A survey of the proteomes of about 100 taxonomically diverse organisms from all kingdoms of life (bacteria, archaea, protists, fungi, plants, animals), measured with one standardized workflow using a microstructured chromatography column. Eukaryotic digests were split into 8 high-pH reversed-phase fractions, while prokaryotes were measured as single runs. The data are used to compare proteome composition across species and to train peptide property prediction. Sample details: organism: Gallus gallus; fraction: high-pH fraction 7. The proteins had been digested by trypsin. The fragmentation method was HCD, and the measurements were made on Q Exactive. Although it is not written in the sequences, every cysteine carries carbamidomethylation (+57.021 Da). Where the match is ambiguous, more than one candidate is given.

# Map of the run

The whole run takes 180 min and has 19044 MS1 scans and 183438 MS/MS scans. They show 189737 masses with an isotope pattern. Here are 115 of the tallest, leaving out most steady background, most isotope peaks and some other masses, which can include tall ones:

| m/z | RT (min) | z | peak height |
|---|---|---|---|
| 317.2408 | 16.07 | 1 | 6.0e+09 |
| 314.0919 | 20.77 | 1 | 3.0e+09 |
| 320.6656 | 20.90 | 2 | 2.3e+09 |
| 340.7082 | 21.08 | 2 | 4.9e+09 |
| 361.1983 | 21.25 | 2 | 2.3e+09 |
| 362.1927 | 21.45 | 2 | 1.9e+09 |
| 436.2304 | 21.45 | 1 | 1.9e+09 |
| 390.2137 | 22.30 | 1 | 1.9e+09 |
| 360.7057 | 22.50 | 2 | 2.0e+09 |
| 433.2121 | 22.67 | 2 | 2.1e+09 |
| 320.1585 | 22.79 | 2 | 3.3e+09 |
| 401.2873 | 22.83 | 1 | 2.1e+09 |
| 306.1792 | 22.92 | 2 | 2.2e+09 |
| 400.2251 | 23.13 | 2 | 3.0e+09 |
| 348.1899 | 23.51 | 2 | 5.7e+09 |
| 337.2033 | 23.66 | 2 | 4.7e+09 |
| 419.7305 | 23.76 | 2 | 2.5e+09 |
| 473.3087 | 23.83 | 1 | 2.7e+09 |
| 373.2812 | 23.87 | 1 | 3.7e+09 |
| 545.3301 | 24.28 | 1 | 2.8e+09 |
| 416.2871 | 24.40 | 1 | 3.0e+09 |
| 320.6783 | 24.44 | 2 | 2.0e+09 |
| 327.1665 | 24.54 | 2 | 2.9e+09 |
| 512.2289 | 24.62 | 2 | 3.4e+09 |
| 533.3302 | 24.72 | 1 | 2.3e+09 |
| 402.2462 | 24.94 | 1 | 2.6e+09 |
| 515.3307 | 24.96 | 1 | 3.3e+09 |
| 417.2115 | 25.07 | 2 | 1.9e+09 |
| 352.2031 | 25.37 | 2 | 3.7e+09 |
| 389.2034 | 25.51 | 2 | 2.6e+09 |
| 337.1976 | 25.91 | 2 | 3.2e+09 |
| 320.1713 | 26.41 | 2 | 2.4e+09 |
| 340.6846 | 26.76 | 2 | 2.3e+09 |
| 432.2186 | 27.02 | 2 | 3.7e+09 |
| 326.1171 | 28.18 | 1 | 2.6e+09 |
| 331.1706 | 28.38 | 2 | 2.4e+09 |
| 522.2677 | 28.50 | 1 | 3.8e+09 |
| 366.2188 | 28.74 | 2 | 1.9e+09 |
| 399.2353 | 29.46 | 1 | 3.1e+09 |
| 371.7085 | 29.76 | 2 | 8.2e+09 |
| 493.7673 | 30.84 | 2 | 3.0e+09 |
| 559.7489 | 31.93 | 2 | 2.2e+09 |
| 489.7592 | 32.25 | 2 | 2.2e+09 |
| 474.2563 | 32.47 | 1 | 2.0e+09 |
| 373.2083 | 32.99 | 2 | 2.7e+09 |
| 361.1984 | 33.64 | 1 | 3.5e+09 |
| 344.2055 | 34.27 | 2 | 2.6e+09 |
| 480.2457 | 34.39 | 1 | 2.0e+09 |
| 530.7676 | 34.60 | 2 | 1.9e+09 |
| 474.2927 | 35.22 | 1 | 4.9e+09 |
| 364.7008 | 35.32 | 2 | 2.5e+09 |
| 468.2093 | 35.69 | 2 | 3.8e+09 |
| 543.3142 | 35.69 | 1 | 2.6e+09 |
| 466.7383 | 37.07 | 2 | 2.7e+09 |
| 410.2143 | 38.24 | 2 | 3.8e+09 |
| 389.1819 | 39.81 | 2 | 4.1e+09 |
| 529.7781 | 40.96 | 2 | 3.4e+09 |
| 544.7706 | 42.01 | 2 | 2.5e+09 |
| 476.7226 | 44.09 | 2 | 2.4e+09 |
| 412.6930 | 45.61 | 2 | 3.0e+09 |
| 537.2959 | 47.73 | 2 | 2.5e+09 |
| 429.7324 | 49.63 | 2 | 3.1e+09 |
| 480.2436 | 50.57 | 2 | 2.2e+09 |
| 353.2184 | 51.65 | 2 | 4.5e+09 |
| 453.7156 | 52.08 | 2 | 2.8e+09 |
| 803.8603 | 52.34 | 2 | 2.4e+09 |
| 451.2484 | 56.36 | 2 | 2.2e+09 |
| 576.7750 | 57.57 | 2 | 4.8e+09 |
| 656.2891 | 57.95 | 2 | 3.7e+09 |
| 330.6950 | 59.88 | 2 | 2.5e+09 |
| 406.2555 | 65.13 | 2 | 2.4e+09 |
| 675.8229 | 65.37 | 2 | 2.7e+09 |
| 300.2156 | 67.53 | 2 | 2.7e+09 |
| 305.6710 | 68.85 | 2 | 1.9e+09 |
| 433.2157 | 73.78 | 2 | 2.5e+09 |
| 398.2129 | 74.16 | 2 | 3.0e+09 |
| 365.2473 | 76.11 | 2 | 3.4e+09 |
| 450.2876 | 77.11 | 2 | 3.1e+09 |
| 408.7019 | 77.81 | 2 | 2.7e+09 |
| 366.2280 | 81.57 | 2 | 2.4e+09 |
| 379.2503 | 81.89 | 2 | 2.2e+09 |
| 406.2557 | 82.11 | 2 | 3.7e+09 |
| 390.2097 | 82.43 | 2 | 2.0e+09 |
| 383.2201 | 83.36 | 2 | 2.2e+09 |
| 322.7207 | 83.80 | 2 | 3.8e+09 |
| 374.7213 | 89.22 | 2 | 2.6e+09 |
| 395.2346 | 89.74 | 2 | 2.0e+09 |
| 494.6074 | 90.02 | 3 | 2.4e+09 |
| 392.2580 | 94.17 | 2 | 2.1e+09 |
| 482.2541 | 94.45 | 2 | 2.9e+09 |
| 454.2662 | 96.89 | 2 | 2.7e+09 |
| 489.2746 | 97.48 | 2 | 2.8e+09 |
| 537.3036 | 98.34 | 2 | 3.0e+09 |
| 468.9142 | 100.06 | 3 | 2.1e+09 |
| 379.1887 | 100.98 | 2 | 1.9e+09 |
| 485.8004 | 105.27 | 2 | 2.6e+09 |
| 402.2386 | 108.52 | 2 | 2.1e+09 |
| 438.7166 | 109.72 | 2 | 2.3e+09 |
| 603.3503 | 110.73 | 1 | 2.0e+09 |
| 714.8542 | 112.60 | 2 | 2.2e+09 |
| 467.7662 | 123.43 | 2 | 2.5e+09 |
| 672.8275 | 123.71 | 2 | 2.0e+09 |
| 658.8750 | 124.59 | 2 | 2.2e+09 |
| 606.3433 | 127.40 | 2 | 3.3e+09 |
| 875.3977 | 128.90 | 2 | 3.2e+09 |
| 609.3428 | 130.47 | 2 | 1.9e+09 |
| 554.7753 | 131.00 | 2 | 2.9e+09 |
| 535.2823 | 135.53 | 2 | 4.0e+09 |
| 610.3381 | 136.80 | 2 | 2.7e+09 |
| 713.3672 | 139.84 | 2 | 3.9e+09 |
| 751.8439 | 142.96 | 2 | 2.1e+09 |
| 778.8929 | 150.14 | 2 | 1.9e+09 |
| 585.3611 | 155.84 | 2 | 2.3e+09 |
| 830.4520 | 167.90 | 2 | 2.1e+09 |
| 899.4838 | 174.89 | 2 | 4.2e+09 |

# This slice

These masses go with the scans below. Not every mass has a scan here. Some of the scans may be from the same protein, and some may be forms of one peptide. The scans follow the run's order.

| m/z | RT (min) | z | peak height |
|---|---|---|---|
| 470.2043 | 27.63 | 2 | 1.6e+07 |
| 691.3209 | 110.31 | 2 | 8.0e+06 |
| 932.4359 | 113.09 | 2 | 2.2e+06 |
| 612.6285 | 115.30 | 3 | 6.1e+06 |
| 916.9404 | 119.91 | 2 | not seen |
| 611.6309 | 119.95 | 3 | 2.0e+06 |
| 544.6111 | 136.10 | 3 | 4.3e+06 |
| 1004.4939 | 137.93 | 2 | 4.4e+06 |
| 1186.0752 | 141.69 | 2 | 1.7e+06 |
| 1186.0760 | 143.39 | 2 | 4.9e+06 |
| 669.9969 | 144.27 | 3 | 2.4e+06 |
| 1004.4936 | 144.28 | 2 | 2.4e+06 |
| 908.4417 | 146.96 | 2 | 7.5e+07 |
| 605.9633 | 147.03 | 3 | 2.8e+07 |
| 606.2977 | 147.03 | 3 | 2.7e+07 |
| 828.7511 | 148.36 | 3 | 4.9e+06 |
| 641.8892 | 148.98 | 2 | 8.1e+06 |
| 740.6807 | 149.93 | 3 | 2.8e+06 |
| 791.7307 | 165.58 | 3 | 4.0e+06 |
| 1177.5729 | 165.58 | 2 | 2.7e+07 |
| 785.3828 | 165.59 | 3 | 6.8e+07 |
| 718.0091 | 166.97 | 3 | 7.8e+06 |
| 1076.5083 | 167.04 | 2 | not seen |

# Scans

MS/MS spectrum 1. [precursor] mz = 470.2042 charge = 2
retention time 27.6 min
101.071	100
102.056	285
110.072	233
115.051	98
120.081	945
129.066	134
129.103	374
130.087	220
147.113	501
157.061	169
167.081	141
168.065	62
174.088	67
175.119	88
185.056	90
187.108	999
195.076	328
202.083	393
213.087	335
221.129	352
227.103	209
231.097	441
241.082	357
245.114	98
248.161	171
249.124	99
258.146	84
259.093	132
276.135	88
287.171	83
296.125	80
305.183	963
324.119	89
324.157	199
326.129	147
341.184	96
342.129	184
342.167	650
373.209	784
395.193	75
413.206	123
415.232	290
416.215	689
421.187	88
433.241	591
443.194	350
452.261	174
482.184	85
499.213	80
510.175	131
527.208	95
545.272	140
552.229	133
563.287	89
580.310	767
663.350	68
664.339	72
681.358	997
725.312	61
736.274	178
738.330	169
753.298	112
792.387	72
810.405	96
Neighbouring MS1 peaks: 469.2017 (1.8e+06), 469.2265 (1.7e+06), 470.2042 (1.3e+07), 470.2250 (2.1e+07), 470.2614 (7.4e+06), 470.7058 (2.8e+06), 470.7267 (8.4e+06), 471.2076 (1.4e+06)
Proposed sequence: SNMGHPEPA
Match probability: 30%
Competing matches: -
From: Fatty acid synthase (FASN, P12276), if the peptide is right
Fragment matches: 187.11 y2 | 202.08 b2 | 102.06 imm E | 110.07 imm H | 736.27 b7-NH3 | 738.33 y7 | 510.18 b5-NH3 | 413.21 y4 | 753.30 b7 | 527.21 b5 | 185.06 b2-NH3 | 499.21 a5 | 395.19 y4-H2O | 174.09 a2 | 725.31 a7

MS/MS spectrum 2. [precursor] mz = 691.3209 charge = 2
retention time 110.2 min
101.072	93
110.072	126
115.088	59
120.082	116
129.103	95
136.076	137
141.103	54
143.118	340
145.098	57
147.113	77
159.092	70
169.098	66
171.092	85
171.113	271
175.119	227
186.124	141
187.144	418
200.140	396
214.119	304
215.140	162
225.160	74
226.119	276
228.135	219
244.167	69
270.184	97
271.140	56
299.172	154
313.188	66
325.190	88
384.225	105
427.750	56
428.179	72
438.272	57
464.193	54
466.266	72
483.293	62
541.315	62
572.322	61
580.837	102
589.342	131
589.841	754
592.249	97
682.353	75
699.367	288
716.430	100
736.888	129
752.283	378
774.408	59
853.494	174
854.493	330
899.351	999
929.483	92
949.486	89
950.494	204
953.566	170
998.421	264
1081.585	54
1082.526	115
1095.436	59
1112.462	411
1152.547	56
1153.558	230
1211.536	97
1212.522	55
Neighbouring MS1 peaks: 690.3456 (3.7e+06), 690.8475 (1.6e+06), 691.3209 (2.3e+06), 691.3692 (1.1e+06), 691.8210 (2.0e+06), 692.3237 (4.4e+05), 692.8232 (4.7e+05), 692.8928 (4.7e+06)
Proposed sequence: GIVNVFCQCER
Match probability: 99%
Competing matches: -
From: Fatty acid synthase (FASN, P12276)
Fragment matches: 899.35 y6 | 1112.46 y8 | 752.28 y5 | 143.12 a2 | 171.11 b2 | 998.42 y7 | 175.12 y1 | 120.08 imm F | 384.23 b4 | 270.18 b3 | 1211.54 y9 | 592.25 y4 | 101.07 imm Q | 466.27 b5-NH3 | 313.19 VNV internal | 483.29 b5 | 1095.44 y8-NH3 | 464.19 y3

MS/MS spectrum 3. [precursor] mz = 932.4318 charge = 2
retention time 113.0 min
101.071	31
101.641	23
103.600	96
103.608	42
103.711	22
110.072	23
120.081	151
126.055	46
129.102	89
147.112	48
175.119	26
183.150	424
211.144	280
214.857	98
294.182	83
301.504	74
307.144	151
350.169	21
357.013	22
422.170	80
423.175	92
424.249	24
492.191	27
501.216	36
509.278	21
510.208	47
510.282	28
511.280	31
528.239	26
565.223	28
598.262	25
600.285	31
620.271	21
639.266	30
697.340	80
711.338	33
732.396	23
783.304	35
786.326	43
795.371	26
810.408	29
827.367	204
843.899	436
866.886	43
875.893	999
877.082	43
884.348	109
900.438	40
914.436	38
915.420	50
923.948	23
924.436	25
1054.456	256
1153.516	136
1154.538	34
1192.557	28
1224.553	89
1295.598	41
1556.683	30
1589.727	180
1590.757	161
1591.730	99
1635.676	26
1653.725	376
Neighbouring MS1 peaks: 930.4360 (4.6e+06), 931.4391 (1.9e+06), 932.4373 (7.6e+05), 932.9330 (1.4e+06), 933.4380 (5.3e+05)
Proposed sequence: LPPGGM(ox)AAVGLTW(diox)EECK
Match probability: 90%
Competing matches: -
From: Fatty acid synthase (FASN, P12276)
Fragment matches: 875.89 y16²⁺ | 843.90 y16-CH4SO²⁺ | 183.15 a2 | 1653.73 y15 | 211.14 b2 | 1054.46 y8 | 827.37 y15²⁺ | 1589.73 y15-CH4SO | 307.14 y2 | 1153.52 y9 | 884.35 y6 | 129.10 y1-H2O | 1224.55 y10 | 147.11 y1 | 866.89 y16-H2O²⁺ | 1295.60 y11 | 900.44 prec-CH4SO²⁺ | 501.22 PGGM(ox)AA internal | 783.30 y5 | 711.34 b8 | 1556.68 y14 | 810.41 b9 | 565.22 y4 | 795.37 y15-CH4SO²⁺

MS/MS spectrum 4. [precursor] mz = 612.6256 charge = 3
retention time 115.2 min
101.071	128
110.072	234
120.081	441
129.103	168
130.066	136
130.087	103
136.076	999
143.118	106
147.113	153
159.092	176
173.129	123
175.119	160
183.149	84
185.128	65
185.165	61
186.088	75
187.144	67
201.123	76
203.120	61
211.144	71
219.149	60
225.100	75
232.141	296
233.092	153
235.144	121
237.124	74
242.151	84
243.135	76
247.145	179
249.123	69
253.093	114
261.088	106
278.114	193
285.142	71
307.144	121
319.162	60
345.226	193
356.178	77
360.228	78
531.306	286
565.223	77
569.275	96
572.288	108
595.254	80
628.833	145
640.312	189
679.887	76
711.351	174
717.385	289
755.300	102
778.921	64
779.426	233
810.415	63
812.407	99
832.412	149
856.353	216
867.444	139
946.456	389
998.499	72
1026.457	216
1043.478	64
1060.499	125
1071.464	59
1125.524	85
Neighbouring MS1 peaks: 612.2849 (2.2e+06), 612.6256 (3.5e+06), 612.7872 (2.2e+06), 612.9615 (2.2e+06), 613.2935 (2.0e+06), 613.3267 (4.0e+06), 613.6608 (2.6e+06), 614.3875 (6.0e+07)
Against scan 3, the neutral mass is about 27.99 Da lighter. Shared peaks include that scan's b2, b8, b9, y1, y2 and y4. Moved by the same mass: scan 3's y5 to 755.30, y6 to 856.35, y8 to 1026.46, y9 to 1125.52.
Proposed sequence: LPPGGM(ox)AAVGLTW(kyn)EECK
Match probability: 90%
Competing matches: -
From: Fatty acid synthase (FASN, P12276)
Fragment matches: 1026.46 y8 | 856.35 y6 | 640.31 b7 | 159.09 imm W | 711.35 b8 | 129.10 y1-H2O | 147.11 y1 | 867.44 b10 | 307.14 y2 | 130.09 y1-NH3 | 755.30 y5 | 569.28 b6 | 1125.52 y9 | 183.15 a2 | 242.15 AAV internal | 565.22 y4 | 211.14 b2 | 810.42 b9

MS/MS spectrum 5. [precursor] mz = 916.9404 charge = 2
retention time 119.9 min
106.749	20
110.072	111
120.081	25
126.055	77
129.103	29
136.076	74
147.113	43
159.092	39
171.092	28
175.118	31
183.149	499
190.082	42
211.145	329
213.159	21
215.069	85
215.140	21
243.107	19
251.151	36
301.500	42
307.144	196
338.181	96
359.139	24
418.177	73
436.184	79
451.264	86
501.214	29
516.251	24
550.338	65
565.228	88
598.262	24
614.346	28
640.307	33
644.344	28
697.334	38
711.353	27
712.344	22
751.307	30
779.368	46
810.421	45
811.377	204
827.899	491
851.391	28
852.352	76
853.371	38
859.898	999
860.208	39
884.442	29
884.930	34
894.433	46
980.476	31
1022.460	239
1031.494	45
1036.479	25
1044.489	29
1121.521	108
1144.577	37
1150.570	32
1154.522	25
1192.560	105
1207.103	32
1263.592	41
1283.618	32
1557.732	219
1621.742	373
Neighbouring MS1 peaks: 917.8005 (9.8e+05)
Proposed sequence: LPPGGM(ox)AAVGLTWEECK as its M+1 isotope
Match probability: 99%
Competing matches: -
From: Fatty acid synthase (FASN, P12276)
Fragment matches: 859.90 y16²⁺ | 183.15 a2 | 827.90 y16-CH4SO²⁺ | 1621.74 y15 | 211.15 b2 | 1022.46 y8 | 1557.73 y15-CH4SO | 811.38 y15²⁺ | 307.14 y2 | 1121.52 y9 | 1192.56 y10 | 565.23 y4 | 436.18 y3 | 852.35 y6 | 418.18 y3-H2O | 779.37 y15-CH4SO²⁺ | 810.42 b9 | 147.11 y1 | 1263.59 y11 | 159.09 imm W | 640.31 b7 | 751.31 y5 | 129.10 y1-H2O | 501.21 PGGM(ox)AA internal | 884.44 prec-CH4SO²⁺ | 851.39 y16-NH3²⁺ | 711.35 b8 | 359.14 PGGM(ox) internal | 215.14 LT internal

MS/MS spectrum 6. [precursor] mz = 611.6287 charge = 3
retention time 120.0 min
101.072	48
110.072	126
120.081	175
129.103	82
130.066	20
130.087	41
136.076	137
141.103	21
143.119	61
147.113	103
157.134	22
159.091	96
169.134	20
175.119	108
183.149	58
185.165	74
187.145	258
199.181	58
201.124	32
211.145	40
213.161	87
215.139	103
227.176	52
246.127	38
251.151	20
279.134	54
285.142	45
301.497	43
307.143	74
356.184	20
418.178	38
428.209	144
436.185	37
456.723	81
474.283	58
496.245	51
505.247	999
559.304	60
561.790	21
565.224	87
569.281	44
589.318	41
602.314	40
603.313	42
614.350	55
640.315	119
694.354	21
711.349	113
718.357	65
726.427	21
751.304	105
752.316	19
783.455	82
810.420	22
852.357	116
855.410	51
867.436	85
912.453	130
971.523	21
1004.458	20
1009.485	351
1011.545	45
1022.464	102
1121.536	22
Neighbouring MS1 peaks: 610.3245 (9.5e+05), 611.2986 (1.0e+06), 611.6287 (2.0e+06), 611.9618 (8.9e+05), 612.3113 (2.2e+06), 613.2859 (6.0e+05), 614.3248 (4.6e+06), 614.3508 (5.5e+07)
Proposed sequence: LPPGGM(ox)AAVGLTWEECK as its M+1 isotope
Match probability: 99%
Competing matches: -
From: Fatty acid synthase (FASN, P12276)
Fragment matches: 640.32 b7 | 852.36 y6 | 711.35 b8 | 751.30 y5 | 147.11 y1 | 1022.46 y8 | 159.09 imm W | 565.22 y4 | 867.44 b10 | 129.10 y1-H2O | 307.14 y2 | 183.15 a2 | 569.28 b6 | 130.09 y1-NH3 | 211.15 b2 | 418.18 y3-H2O | 436.19 y3 | 1121.54 y9 | 810.42 b9 | 1004.46 y8-H2O

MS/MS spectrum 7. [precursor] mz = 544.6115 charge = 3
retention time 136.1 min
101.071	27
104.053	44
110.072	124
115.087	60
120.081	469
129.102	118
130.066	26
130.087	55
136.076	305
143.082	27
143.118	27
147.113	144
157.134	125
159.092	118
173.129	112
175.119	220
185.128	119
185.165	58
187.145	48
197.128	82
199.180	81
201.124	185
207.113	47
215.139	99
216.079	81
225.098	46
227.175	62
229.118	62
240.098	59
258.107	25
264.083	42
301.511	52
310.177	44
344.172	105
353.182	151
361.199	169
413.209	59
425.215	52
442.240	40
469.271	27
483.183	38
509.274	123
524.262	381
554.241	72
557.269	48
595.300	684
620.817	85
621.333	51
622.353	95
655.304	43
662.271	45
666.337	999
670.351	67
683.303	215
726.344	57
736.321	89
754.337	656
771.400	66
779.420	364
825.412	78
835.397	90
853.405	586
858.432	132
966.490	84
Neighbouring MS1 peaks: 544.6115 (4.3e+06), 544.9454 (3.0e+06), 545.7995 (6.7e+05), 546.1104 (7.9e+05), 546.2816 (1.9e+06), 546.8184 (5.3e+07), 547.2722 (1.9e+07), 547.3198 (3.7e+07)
Proposed sequence: SLSHEEAVLAAYWR
Match probability: 99%
Competing matches: -
From: Fatty acid synthase (FASN, P12276)
Fragment matches: 666.34 y5 | 595.30 y4 | 754.34 b7 | 853.41 b8 | 524.26 y3 | 779.42 y6 | 136.08 imm Y | 175.12 y1 | 683.30 b6 | 201.12 b2 | 361.20 y2 | 157.13 LA-CO internal | 110.07 imm H | 185.13 LA internal | 159.09 imm W | 173.13 a2 | 344.17 y2-NH3 | 835.40 b8-H2O | 736.32 b7-H2O | 966.49 b9 | 825.41 a8 | 115.09 AA-CO internal | 726.34 a7 | 425.22 b4 | 225.10 SH internal | 655.30 a6 | 483.18 SHEE internal | 143.08 AA internal

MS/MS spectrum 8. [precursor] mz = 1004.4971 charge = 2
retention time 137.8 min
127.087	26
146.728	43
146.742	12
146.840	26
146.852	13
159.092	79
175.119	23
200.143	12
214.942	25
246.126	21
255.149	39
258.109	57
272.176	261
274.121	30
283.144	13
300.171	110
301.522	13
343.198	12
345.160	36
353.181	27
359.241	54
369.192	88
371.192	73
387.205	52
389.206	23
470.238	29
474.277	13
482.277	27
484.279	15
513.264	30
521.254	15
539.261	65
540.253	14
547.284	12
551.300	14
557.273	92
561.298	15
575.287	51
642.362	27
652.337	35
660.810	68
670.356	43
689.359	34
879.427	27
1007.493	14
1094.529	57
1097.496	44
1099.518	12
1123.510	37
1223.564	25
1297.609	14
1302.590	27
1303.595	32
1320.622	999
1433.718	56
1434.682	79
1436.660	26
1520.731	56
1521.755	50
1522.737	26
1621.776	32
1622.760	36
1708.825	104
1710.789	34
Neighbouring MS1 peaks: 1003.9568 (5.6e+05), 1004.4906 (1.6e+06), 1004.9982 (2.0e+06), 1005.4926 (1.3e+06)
Proposed sequence: WISTSIPESQW(kyn)QSDLAR
Match probability: 90%
Competing matches: -
From: Fatty acid synthase (FASN, P12276)
Fragment matches: 1320.62 y11 | 272.18 a2 | 300.17 b2 | 1708.83 y15 | 557.27 b5-H2O | 369.19 b3-H2O | 159.09 imm W | 660.81 y11²⁺ | 539.26 y9-NH3²⁺ | 1094.53 y9 | 1433.72 y12 | 1520.73 y13 | 359.24 y3 | 387.21 b3 | 575.29 b5 | 670.36 b6-H2O | 689.36 y6 | 1303.60 y11-NH3 | 1621.78 y14 | 470.24 b4-H2O | 879.43 y7 | 1302.59 b11-NH3 | 1223.56 y10 | 389.21 ISTS internal | 175.12 y1 | 561.30 y5 | 1007.49 y8

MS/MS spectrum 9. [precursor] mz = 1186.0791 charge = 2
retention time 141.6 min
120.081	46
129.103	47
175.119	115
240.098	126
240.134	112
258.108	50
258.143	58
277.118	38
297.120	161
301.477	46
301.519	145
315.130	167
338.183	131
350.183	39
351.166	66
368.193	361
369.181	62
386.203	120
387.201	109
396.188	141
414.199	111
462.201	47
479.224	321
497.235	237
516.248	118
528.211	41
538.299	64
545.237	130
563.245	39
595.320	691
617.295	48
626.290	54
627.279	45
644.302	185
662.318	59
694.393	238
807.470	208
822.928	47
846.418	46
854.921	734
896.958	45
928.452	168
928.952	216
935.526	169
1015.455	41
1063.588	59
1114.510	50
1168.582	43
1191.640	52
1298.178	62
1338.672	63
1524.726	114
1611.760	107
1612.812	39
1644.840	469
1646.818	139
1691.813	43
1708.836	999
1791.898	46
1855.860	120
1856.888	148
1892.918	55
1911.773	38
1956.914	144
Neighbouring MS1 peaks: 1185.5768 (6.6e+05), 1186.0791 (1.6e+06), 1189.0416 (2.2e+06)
Proposed sequence: EQGVTFPSGEM(ox)QQQLVGSLYR as its M+1 isotope
Match probability: 99%
Competing matches: -
From: Fatty acid synthase (FASN, P12276)
Fragment matches: 1708.84 y15 | 854.92 y15²⁺ | 595.32 y5 | 1644.84 y15-CH4SO | 694.39 y6 | 497.24 b5-H2O | 928.95 y16²⁺ isotope | 807.47 y7 | 644.30 b6-H2O | 935.53 y8 | 928.45 y16²⁺ | 315.13 b3 | 297.12 b3-H2O | 396.19 b4-H2O | 338.18 y2 | 240.10 b2-H2O | 386.20 a4 | 175.12 y1 | 240.13 GVT-H2O internal | 414.20 b4 | 1611.76 y14 | 538.30 y4 | 1338.67 y11 | 1063.59 y9 | 662.32 b6 | 258.14 GVT internal | 1191.64 y10 | 258.11 b2 | 1791.90 y16-CH4SO | 846.42 y15-NH3²⁺ | 120.08 imm F | 1691.81 y15-NH3

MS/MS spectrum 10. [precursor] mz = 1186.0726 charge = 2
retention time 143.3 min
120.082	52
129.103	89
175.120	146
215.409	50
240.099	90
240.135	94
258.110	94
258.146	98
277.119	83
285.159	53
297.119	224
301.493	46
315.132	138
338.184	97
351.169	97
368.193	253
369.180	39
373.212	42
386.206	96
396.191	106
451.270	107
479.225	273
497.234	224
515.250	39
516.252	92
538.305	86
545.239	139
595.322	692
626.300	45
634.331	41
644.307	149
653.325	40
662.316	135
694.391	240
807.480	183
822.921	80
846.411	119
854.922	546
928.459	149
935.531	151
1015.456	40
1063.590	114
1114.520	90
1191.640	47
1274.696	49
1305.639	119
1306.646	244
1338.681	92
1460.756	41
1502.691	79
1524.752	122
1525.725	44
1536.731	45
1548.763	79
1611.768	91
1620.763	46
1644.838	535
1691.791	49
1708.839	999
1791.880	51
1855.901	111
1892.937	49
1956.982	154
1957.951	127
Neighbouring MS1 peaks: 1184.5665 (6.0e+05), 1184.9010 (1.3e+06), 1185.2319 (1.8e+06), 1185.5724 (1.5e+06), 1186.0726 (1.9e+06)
Proposed sequence: EQGVTFPSGEM(ox)QQQLVGSLYR as its M+1 isotope
Match probability: 99%
Competing matches: -
From: Fatty acid synthase (FASN, P12276)
Fragment matches: 1708.84 y15 | 595.32 y5 | 854.92 y15²⁺ | 1644.84 y15-CH4SO | 694.39 y6 | 497.23 b5-H2O | 297.12 b3-H2O | 807.48 y7 | 1956.98 y17 | 935.53 y8 | 928.46 y16²⁺ | 644.31 b6-H2O | 175.12 y1 | 315.13 b3 | 662.32 b6 | 1524.75 y13 | 846.41 b8 | 1063.59 y9 | 1855.90 y16 | 451.27 y3 | 396.19 b4-H2O | 258.15 GVT internal | 338.18 y2 | 386.21 QGVT internal | 240.14 GVT-H2O internal | 258.11 b2 | 516.25 b5 isotope | 1338.68 y11 | 1611.77 y14 | 240.10 b2-H2O | 538.31 y4 | 822.92 y15-CH4SO²⁺ | 285.16 QGV internal | 120.08 imm F | 1274.70 y11-CH4SO | 1691.79 y15-NH3 | 1191.64 y10 | 1460.76 y13-CH4SO | 1015.46 b10-NH3 | 515.25 b5

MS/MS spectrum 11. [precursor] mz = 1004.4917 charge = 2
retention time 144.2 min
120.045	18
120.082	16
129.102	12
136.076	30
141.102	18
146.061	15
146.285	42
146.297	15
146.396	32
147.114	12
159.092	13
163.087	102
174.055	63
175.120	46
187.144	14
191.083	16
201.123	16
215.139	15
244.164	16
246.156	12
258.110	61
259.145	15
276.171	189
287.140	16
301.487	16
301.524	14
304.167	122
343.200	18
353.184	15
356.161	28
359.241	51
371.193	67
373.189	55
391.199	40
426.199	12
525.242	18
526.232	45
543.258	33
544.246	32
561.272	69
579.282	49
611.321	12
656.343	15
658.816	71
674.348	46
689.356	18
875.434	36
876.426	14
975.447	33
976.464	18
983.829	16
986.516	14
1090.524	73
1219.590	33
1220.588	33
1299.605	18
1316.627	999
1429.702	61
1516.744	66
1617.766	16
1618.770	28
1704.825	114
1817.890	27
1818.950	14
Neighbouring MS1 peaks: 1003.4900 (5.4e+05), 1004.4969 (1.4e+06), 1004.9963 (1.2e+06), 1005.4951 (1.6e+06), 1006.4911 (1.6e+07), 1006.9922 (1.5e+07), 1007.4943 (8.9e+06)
Same precursor as scan 8, but 6 min later. A modification may sit on another residue here, which would move the fragments between the two sites. Shared peaks include that scan's y1, y3 and y6.
Proposed sequence: W(kyn)ISTSIPESQWQSDLAR
Match probability: 90%
Competing matches: -
From: Fatty acid synthase (FASN, P12276)
Fragment matches: 1316.63 y11 | 276.17 a2 | 304.17 b2 | 1704.83 y15 | 163.09 a1 | 1090.52 y9 | 658.82 y11²⁺ | 561.27 b5-H2O | 1516.74 y13 | 1429.70 y12 | 373.19 b3-H2O | 359.24 y3 | 579.28 b5 | 674.35 b6-H2O | 175.12 y1 | 391.20 b3 | 875.43 y7 | 1220.59 y10 isotope | 1219.59 y10 | 1618.77 y14 isotope | 1817.89 y16 | 689.36 y6 | 1299.61 y11-NH3 | 1617.77 y14 | 201.12 IS internal | 159.09 imm W | 246.16 y2

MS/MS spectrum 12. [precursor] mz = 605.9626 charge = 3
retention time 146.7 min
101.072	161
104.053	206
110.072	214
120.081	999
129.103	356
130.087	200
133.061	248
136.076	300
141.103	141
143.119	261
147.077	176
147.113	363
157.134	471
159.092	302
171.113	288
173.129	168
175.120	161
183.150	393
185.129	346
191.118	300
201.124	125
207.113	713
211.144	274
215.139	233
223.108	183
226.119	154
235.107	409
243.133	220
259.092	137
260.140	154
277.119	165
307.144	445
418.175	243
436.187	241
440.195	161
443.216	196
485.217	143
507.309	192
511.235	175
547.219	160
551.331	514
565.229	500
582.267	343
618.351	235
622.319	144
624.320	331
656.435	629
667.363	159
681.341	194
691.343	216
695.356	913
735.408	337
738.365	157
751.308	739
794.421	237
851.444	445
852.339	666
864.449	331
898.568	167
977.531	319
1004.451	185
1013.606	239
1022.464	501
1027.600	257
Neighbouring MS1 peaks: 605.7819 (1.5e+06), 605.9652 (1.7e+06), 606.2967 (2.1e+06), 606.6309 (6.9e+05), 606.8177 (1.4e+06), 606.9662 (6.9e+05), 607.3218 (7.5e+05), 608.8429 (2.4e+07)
Compared with scan 4, the neutral mass is about 19.99 Da lighter. Recurring here: that scan's b2, y1, y2 and y4.
Proposed sequence: LPPGGMAAVGLTWEECK
Match probability: 99%
Competing matches: -
From: Fatty acid synthase (FASN, P12276)
Fragment matches: 695.36 b8 | 751.31 y5 | 1022.46 y8 | 565.23 y4 | 307.14 y2 | 851.44 b10 | 183.15 a2 | 147.11 y1 | 129.10 y1-H2O | 624.32 b7 | 159.09 imm W | 211.14 b2 | 418.18 y3-H2O | 436.19 y3 | 794.42 b9 | 104.05 imm M | 130.09 y1-NH3 | 1004.45 y8-H2O | 511.24 PPGGMA internal | 440.20 PPGGM internal | 547.22 y4-H2O | 667.36 a8 | 485.22 PGGMAA internal
Probably co-isolated: SFLELEAQFK (2+), giving 235.11 b2 | 622.32 y5 | 735.41 y6 | 864.45 y7 | 977.53 y8

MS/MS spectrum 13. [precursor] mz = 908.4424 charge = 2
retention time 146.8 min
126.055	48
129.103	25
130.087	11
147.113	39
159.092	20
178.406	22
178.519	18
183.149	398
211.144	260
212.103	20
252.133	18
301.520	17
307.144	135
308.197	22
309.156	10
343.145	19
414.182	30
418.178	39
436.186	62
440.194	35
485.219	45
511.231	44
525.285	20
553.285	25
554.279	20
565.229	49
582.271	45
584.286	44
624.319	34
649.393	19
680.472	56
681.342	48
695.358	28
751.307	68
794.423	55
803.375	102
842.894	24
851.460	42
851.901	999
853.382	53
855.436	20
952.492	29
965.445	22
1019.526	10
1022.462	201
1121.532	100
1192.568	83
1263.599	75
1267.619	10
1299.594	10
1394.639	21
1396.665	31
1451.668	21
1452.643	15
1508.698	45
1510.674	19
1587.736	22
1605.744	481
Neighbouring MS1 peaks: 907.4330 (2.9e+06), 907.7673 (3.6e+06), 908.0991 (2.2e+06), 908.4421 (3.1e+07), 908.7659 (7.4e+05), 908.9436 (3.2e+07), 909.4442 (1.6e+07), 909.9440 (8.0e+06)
Same neutral mass as scan 12, in a different charge state and at about the same time. Recurring here: that scan's b8, b9, y1, y2, y3, y4, y5 and y8.
Proposed sequence: LPPGGMAAVGLTWEECK
Match probability: 99%
Competing matches: -
From: Fatty acid synthase (FASN, P12276)
Fragment matches: 851.90 y16²⁺ | 1605.74 y15 | 183.15 a2 | 211.14 b2 | 1022.46 y8 | 307.14 y2 | 803.38 y15²⁺ | 1121.53 y9 | 1192.57 y10 | 1263.60 y11 | 751.31 y5 | 436.19 y3 | 794.42 b9 | 565.23 y4 | 1508.70 y14 | 485.22 PGGMAA internal | 511.23 PPGGMA internal | 147.11 y1 | 418.18 y3-H2O | 440.19 PPGGM internal | 624.32 b7 | 414.18 PGGMA internal | 695.36 b8 | 129.10 y1-H2O | 553.29 b6 | 842.89 y16-H2O²⁺ | 308.20 b3 | 1587.74 y15-H2O | 965.45 y7 | 1451.67 y13 | 1394.64 y12 | 159.09 imm W | 525.29 a6 | 212.10 PGG internal | 343.15 PGGM internal | 252.13 PPG internal | 130.09 y1-NH3 | 309.16 PPGG internal

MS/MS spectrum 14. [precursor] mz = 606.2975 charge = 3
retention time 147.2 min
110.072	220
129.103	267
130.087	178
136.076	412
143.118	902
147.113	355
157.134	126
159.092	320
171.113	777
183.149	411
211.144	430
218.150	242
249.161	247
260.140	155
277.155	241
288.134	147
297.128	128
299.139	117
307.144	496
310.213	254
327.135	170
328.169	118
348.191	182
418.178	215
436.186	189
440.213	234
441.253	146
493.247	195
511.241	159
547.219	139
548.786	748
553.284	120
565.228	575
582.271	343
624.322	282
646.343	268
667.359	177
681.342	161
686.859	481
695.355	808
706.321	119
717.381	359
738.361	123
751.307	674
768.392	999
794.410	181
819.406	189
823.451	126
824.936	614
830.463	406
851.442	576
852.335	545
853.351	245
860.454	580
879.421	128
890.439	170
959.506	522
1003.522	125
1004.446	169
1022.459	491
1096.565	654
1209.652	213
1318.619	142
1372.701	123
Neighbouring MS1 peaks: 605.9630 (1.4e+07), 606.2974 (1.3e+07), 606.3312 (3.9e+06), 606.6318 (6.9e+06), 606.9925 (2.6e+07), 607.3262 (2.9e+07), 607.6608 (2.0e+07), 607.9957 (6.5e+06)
Proposed sequence: LPPGGMAAVGLTWEECK as its M+1 isotope
Match probability: 99%
Competing matches: -
From: Fatty acid synthase (FASN, P12276)
Fragment matches: 695.36 b8 | 751.31 y5 | 851.44 b10 | 565.23 y4 | 307.14 y2 | 1022.46 y8 | 211.14 b2 | 183.15 a2 | 147.11 y1 | 159.09 imm W | 624.32 b7 | 129.10 y1-H2O | 418.18 y3-H2O | 436.19 y3 | 130.09 y1-NH3 | 667.36 a8 | 1004.45 y8-H2O | 547.22 y4-H2O | 823.45 a10 | 553.28 b6

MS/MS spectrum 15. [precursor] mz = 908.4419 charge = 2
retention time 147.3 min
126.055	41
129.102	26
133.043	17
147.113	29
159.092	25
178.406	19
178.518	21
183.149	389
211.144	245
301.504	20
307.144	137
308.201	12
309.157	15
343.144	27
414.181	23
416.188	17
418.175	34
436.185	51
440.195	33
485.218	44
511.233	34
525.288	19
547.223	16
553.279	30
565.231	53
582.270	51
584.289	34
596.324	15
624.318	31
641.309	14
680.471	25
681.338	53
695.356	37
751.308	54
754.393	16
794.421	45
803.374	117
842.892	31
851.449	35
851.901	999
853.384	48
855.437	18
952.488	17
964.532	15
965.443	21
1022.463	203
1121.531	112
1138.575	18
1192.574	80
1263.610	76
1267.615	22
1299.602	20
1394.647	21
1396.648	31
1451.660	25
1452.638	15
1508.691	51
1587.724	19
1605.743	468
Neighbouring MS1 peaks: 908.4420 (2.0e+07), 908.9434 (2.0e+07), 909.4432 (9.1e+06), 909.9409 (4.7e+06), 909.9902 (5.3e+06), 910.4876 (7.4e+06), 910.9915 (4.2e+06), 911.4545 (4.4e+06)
Same precursor as scan 13. Shared peaks include that scan's y10, y11, y12, y13, y14, y15, y15²⁺ and y16²⁺.
Proposed sequence: LPPGGMAAVGLTWEECK
Match probability: 99%
Competing matches: -
From: Fatty acid synthase (FASN, P12276)
Fragment matches: 851.90 y16²⁺ | 1605.74 y15 | 183.15 a2 | 211.14 b2 | 1022.46 y8 | 307.14 y2 | 803.37 y15²⁺ | 1121.53 y9 | 1192.57 y10 | 1263.61 y11 | 751.31 y5 | 565.23 y4 | 1508.69 y14 | 436.19 y3 | 794.42 b9 | 485.22 PGGMAA internal | 695.36 b8 | 851.45 b10 | 418.18 y3-H2O | 511.23 PPGGMA internal | 440.20 PPGGM internal | 624.32 b7 | 842.89 y16-H2O²⁺ | 553.28 b6 | 147.11 y1 | 343.14 PGGM internal | 129.10 y1-H2O | 159.09 imm W | 1451.66 y13 | 414.18 PGGMA internal | 1394.65 y12 | 965.44 y7 | 525.29 a6 | 1587.72 y15-H2O | 133.04 imm C(cam) | 547.22 y4-H2O | 964.53 b11 | 309.16 PPGG internal | 596.32 a7 | 308.20 b3

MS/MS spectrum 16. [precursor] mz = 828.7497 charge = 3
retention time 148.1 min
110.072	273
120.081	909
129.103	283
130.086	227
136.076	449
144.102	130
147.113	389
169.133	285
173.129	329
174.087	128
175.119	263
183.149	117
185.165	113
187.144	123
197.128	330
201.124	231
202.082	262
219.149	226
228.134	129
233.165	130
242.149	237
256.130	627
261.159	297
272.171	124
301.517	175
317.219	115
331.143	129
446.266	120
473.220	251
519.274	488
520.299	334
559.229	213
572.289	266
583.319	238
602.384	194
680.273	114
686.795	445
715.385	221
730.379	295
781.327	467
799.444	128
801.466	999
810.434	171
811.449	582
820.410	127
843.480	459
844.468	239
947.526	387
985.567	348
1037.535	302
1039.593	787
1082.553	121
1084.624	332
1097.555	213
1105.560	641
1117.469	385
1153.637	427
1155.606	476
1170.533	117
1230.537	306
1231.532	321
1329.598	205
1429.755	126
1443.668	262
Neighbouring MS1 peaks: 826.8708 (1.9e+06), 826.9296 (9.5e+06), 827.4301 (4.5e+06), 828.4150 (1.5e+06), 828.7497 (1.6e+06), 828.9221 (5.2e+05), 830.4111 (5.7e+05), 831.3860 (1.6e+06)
Proposed sequence: NSSAEYHVNN(deam)LVNPVLFHEGLK as its M+2 isotope
Match probability: 70%
Competing matches: NSSAEYHVN(deam)NLVNPVLFHEGLK as its M+2 isotope (confidence 20%)
From: Fatty acid synthase (FASN, P12276)
Fragment matches, taking the likeliest candidate: 120.08 imm F | 1039.59 y9 | 843.48 y7 | 136.08 imm Y | 1153.64 y10 | 147.11 y1 | 1117.47 b10 | 520.30 y9²⁺ | 1231.53 b11 isotope | 1230.54 b11 | 730.38 y6 | 129.10 y1-H2O | 110.07 imm H | 1443.67 b13 | 202.08 b2 | 583.32 y5 | 130.09 y1-NH3 | 1097.56 y19²⁺ | 559.23 b10²⁺ | 1329.60 b12 | 174.09 a2 | 446.27 y4 | 317.22 y3

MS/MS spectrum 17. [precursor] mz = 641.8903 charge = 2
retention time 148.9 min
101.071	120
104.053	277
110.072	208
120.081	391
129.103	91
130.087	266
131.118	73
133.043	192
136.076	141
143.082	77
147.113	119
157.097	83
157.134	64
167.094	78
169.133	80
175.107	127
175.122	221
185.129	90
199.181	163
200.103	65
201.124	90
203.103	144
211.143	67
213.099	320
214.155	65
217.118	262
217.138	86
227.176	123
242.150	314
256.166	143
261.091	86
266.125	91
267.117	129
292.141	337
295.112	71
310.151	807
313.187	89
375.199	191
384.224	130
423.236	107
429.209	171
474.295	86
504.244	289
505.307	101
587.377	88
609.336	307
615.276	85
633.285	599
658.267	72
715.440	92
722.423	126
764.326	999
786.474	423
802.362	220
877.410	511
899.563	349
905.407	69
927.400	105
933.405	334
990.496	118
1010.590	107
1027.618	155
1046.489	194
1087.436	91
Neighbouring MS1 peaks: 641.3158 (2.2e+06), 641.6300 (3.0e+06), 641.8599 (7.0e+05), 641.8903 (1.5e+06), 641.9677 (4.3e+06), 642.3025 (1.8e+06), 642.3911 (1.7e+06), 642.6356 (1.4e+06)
Proposed sequence: AAIQIAQIDVLK
Match probability: 99%
Competing matches: -
From: Fatty acid synthase (FASN, P12276)
Fragment matches: 786.47 y7 | 899.56 y8 | 130.09 y1-NH3 | 1027.62 y9 | 256.17 b3 | 384.22 b4 | 101.07 imm Q | 147.11 y1 | 1010.59 y9-NH3 | 505.31 y9-H2O²⁺ | 715.44 y6 | 129.10 y1-H2O | 587.38 y5 | 474.30 y4 | 143.08 b2

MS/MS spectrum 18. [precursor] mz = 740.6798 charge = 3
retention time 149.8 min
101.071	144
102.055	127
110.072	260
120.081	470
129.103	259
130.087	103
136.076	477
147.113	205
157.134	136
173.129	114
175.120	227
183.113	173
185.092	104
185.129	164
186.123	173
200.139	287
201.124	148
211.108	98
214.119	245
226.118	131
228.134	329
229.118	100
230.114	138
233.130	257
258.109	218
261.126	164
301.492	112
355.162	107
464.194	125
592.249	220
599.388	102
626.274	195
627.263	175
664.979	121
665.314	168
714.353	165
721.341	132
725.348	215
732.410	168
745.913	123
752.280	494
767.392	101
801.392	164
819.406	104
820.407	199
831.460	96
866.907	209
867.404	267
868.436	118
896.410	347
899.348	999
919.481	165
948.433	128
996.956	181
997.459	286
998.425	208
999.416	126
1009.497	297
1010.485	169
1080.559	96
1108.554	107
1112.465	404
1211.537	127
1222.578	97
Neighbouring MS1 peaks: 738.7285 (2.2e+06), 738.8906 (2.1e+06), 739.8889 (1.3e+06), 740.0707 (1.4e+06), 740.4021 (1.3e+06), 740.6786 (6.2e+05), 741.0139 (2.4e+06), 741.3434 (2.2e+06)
Relative to scan 2, the neutral mass is about 838.39 Da heavier. Recurring here: that scan's y1, y3, y4, y5, y6, y7, y8 and y9. Shifted by that mass: scan 2's b2 to 1009.50 (b10 here), b3 to 1108.55 (b11 here).
Proposed sequence: VGDPQEVNGIVNVFCQCER
Match probability: 99%
Competing matches: -
From: Fatty acid synthase (FASN, P12276)
Fragment matches: 899.35 y6 | 752.28 y5 | 120.08 imm F | 1112.47 y8 | 896.41 b9 | 1009.50 b10 | 129.10 a2 | 175.12 y1 | 592.25 y4 | 725.35 b7 | 998.43 y7 | 626.27 b6 | 101.07 imm Q | 1211.54 y9 | 102.06 imm E | 464.19 y3 | 1108.55 b11 | 355.16 PQE internal

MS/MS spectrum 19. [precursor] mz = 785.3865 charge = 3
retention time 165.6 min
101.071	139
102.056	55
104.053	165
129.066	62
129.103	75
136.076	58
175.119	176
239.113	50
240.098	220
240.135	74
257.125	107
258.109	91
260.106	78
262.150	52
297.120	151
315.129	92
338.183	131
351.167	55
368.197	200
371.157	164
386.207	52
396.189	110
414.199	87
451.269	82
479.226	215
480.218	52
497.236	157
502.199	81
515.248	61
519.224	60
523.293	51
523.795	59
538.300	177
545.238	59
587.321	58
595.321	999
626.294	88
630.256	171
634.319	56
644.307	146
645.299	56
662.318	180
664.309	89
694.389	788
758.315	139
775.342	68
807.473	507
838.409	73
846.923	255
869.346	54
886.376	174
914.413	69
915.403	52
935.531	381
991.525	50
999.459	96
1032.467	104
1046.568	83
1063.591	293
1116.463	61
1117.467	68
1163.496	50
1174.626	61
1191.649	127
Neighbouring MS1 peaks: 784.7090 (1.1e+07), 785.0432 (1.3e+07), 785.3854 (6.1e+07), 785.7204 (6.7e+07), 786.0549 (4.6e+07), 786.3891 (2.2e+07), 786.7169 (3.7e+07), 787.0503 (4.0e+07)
Proposed sequence: EQGVTFPSGEMQQQLVGSLYR
Match probability: 99%
Competing matches: -
From: Fatty acid synthase (FASN, P12276)
Fragment matches: 595.32 y5 | 694.39 y6 | 807.47 y7 | 935.53 y8 | 1063.59 y9 | 846.92 y15²⁺ | 240.10 b2-H2O | 662.32 b6 | 538.30 y4 | 175.12 y1 | 630.26 PSGEMQ internal | 104.05 imm M | 371.16 PSGE internal | 497.24 b5-H2O | 297.12 b3-H2O | 644.31 b6-H2O | 101.07 imm Q | 338.18 y2 | 1191.65 y10 | 396.19 b4-H2O | 257.13 QQ internal | 1032.47 b10 | 315.13 b3 | 258.11 b2 | 414.20 b4 | 1046.57 y9-NH3 | 451.27 y3 | 502.20 PSGEM internal | 260.11 MQ internal | 838.41 y15-NH3²⁺ | 1174.63 y10-NH3 | 515.25 b5 | 523.80 y9-H2O²⁺ isotope | 136.08 imm Y | 587.32 y10-H2O²⁺ | 634.32 a6 | 102.06 a1 | 386.21 a4 | 523.29 y9-H2O²⁺ | 1163.50 b11

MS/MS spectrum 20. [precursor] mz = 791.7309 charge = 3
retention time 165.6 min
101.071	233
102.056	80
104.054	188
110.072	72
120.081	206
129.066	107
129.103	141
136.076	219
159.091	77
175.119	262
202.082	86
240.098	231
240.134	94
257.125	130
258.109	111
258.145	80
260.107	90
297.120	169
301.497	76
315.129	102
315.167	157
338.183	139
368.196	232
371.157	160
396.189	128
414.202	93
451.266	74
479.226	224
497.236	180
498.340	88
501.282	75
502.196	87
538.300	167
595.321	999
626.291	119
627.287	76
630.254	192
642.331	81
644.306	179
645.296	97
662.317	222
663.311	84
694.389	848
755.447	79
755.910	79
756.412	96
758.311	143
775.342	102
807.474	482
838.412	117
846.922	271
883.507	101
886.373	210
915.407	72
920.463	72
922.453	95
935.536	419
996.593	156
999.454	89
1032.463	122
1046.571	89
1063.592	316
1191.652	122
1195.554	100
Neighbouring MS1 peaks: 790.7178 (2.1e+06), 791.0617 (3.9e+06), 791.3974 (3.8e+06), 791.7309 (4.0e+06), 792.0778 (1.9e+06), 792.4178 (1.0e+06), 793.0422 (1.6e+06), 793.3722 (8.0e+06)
Proposed sequence: EQGVTFPSGEM(ox)QQQLVGSLYR as its M+3 isotope
Match probability: 90%
Competing matches: -
From: Fatty acid synthase (FASN, P12276)
Fragment matches: 595.32 y5 | 694.39 y6 | 807.47 y7 | 935.54 y8 | 1063.59 y9 | 175.12 y1 | 101.07 imm Q | 240.10 b2-H2O | 662.32 b6 | 136.08 imm Y | 120.08 imm F | 104.05 imm M | 497.24 b5-H2O | 644.31 b6-H2O | 297.12 b3-H2O | 538.30 y4 | 371.16 PSGE internal | 338.18 y2 | 257.13 QQ internal | 396.19 b4-H2O | 1032.46 b10 | 1191.65 y10 | 258.11 b2 | 315.13 b3 | 240.13 GVT-H2O internal | 414.20 b4 | 1046.57 y9-NH3 | 258.15 GVT internal | 102.06 a1 | 451.27 y3

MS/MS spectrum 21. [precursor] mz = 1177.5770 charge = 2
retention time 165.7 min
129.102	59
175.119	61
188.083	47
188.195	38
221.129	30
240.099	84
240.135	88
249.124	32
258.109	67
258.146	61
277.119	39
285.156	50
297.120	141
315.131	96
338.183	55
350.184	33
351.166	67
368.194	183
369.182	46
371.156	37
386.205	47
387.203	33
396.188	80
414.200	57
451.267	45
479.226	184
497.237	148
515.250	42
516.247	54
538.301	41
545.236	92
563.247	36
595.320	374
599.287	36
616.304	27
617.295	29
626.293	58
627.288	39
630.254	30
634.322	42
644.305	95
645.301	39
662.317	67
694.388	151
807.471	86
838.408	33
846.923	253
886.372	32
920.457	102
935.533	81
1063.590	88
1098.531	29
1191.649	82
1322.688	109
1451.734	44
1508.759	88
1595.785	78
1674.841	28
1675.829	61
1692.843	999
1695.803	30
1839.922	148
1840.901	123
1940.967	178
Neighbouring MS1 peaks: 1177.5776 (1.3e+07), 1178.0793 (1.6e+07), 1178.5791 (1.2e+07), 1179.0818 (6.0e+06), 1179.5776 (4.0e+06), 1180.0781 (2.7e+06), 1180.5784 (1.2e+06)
Same neutral mass as scan 19, at another charge and at about the same time. The peaks in common include scan 19's y4, y5, y6, y7, y8, y9, y10 and y15²⁺.
Proposed sequence: EQGVTFPSGEMQQQLVGSLYR
Match probability: 99%
Competing matches: -
From: Fatty acid synthase (FASN, P12276)
Fragment matches: 1692.84 y15 | 595.32 y5 | 846.92 y15²⁺ | 1940.97 y17 | 694.39 y6 | 497.24 b5-H2O | 1839.92 y16 | 297.12 b3-H2O | 1322.69 y11 | 920.46 y16²⁺ | 315.13 b3 | 644.31 b6-H2O | 1063.59 y9 | 1508.76 y13 | 240.14 GVT-H2O internal | 807.47 y7 | 240.10 b2-H2O | 1191.65 y10 | 935.53 y8 | 396.19 b4-H2O | 1595.79 y14 | 662.32 b6 | 258.11 b2 | 258.15 GVT internal | 175.12 y1 | 1675.83 y15-NH3 | 414.20 b4 | 338.18 y2 | 285.16 QGV internal | 386.21 a4 | 451.27 y3 | 1451.73 y12 | 634.32 a6 | 515.25 b5 | 538.30 y4 | 371.16 PSGE internal | 838.41 y15-NH3²⁺ | 249.12 TF internal | 630.25 PSGEMQ internal | 221.13 TF-CO internal | 1674.84 y15-H2O

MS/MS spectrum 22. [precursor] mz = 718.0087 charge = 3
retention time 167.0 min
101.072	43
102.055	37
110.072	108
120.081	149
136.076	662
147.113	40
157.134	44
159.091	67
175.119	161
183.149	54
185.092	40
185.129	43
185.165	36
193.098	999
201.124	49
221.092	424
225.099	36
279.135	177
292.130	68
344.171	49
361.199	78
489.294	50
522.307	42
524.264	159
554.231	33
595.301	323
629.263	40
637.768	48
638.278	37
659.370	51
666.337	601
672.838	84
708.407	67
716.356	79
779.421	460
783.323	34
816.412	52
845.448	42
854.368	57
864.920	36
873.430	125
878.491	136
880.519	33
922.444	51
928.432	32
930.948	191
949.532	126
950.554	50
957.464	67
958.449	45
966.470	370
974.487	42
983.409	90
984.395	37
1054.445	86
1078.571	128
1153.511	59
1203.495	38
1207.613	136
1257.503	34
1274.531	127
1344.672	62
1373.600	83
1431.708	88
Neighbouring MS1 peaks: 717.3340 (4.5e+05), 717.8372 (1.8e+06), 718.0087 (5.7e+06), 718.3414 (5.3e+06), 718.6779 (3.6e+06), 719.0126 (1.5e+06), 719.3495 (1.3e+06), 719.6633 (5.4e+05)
Against scan 7, this peptide measures about 520.19 Da heavier. The peaks in common include that scan's y1, y2, y3, y4, y5 and y6. Shifted by that mass: scan 7's b6 to 1203.50 (b11 here), b7 to 1274.53 (b12 here), b8 to 1373.60 (b13 here).
Proposed sequence: GYADNSLSHEEAVLAAYWR
Match probability: 99%
Competing matches: -
From: Fatty acid synthase (FASN, P12276)
Fragment matches: 193.10 a2 | 136.08 imm Y | 666.34 y5 | 779.42 y6 | 221.09 b2 | 966.47 y17²⁺ | 595.30 y4 | 930.95 y16²⁺ | 175.12 y1 | 524.26 y3 | 1207.61 y10 | 878.49 y7 | 1078.57 y9 | 1274.53 b12 | 949.53 y8 | 873.43 y15²⁺ | 110.07 imm H | 1431.71 y12 | 672.84 y11²⁺ | 1373.60 b13 | 716.36 y12²⁺ | 361.20 y2 | 292.13 b3 | 957.46 y17-H2O²⁺ | 159.09 imm W | 1344.67 y11 | 816.41 y14²⁺ | 922.44 y16-NH3²⁺ | 201.12 SL internal | 344.17 y2-NH3 | 637.77 b12²⁺ | 157.13 LA-CO internal | 185.13 LA internal | 1203.50 b11 | 102.06 imm E | 225.10 SH internal | 864.92 y15-NH3²⁺ | 1257.50 b12-NH3

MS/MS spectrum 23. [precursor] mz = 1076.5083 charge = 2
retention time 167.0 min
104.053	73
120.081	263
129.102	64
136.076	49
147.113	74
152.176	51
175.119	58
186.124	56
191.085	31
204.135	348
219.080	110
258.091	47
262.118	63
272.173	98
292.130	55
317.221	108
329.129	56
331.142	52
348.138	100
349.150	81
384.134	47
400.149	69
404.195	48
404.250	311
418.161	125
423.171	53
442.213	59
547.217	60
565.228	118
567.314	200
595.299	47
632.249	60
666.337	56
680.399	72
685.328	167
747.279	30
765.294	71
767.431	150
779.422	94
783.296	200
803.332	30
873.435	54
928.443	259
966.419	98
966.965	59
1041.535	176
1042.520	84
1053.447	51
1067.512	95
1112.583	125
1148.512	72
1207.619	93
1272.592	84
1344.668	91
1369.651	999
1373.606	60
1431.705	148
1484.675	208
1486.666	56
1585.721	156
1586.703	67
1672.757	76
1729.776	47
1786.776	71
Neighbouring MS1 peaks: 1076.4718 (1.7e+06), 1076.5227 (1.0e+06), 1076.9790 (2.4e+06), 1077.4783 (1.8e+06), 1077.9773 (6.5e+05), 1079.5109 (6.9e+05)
Same neutral mass as scan 22, at another charge and at about the same time. Shared peaks include that scan's y1, y4, y5, y6, y10, y11, y12 and y15²⁺.
Proposed sequence: GYADNSLSHEEAVLAAYWR
Match probability: 90%
Competing matches: -
From: Fatty acid synthase (FASN, P12276)
Fragment matches: 1431.71 y12 | 1067.51 prec-H2O²⁺ | 779.42 y6 | 1207.62 y10 | 1344.67 y11 | 1373.61 b13 | 175.12 y1 | 666.34 y5 | 292.13 b3 | 873.44 y15²⁺ | 136.08 imm Y | 595.30 y4

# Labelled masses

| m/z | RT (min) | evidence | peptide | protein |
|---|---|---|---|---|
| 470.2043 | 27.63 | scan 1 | SNMGHPEPA (only a guess) | FASN, if the peptide is right |
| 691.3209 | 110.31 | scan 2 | GIVNVFCQCER | FASN |
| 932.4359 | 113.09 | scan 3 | LPPGGM(ox)AAVGLTW(diox)EECK | FASN |
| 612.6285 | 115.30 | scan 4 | LPPGGM(ox)AAVGLTW(kyn)EECK | FASN |
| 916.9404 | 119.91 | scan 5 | LPPGGM(ox)AAVGLTWEECK as its M+1 isotope | FASN |
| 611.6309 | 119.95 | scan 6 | LPPGGM(ox)AAVGLTWEECK as its M+1 isotope | FASN |
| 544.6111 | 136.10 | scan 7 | SLSHEEAVLAAYWR | FASN |
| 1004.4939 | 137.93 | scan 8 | WISTSIPESQW(kyn)QSDLAR | FASN |
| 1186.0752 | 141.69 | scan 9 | EQGVTFPSGEM(ox)QQQLVGSLYR as its M+1 isotope | FASN |
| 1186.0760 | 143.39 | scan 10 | EQGVTFPSGEM(ox)QQQLVGSLYR as its M+1 isotope | FASN |
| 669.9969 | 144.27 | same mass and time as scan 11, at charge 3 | W(kyn)ISTSIPESQWQSDLAR | FASN |
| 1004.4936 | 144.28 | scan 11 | W(kyn)ISTSIPESQWQSDLAR | FASN |
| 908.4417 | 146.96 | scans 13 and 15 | LPPGGMAAVGLTWEECK | FASN |
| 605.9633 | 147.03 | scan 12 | LPPGGMAAVGLTWEECK | FASN |
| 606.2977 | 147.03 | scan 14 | LPPGGMAAVGLTWEECK as its M+1 isotope | FASN |
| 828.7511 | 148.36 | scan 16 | NSSAEYHVNN(deam)LVNPVLFHEGLK as its M+2 isotope (uncertain) | FASN |
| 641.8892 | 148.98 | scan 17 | AAIQIAQIDVLK | FASN |
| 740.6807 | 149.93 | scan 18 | VGDPQEVNGIVNVFCQCER | FASN |
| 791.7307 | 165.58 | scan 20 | EQGVTFPSGEM(ox)QQQLVGSLYR as its M+3 isotope | FASN |
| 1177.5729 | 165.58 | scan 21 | EQGVTFPSGEMQQQLVGSLYR | FASN |
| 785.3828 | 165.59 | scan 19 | EQGVTFPSGEMQQQLVGSLYR | FASN |
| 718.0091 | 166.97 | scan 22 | GYADNSLSHEEAVLAAYWR | FASN |
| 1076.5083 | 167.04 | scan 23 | GYADNSLSHEEAVLAAYWR | FASN |

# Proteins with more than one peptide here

- Scans 2, 3, 4, 5, 6, 7, 8, 9, 10, 11, 12, 13, 14, 15, 16, 17, 18, 19, 20, 21, 22 and 23: 9 peptides of Fatty acid synthase (FASN, P12276). These scans cover residues 258-278, 299-317, 556-567, 587-605, 614-630 and 711-749 of its 2512 residues. Scan 1 may belong here too.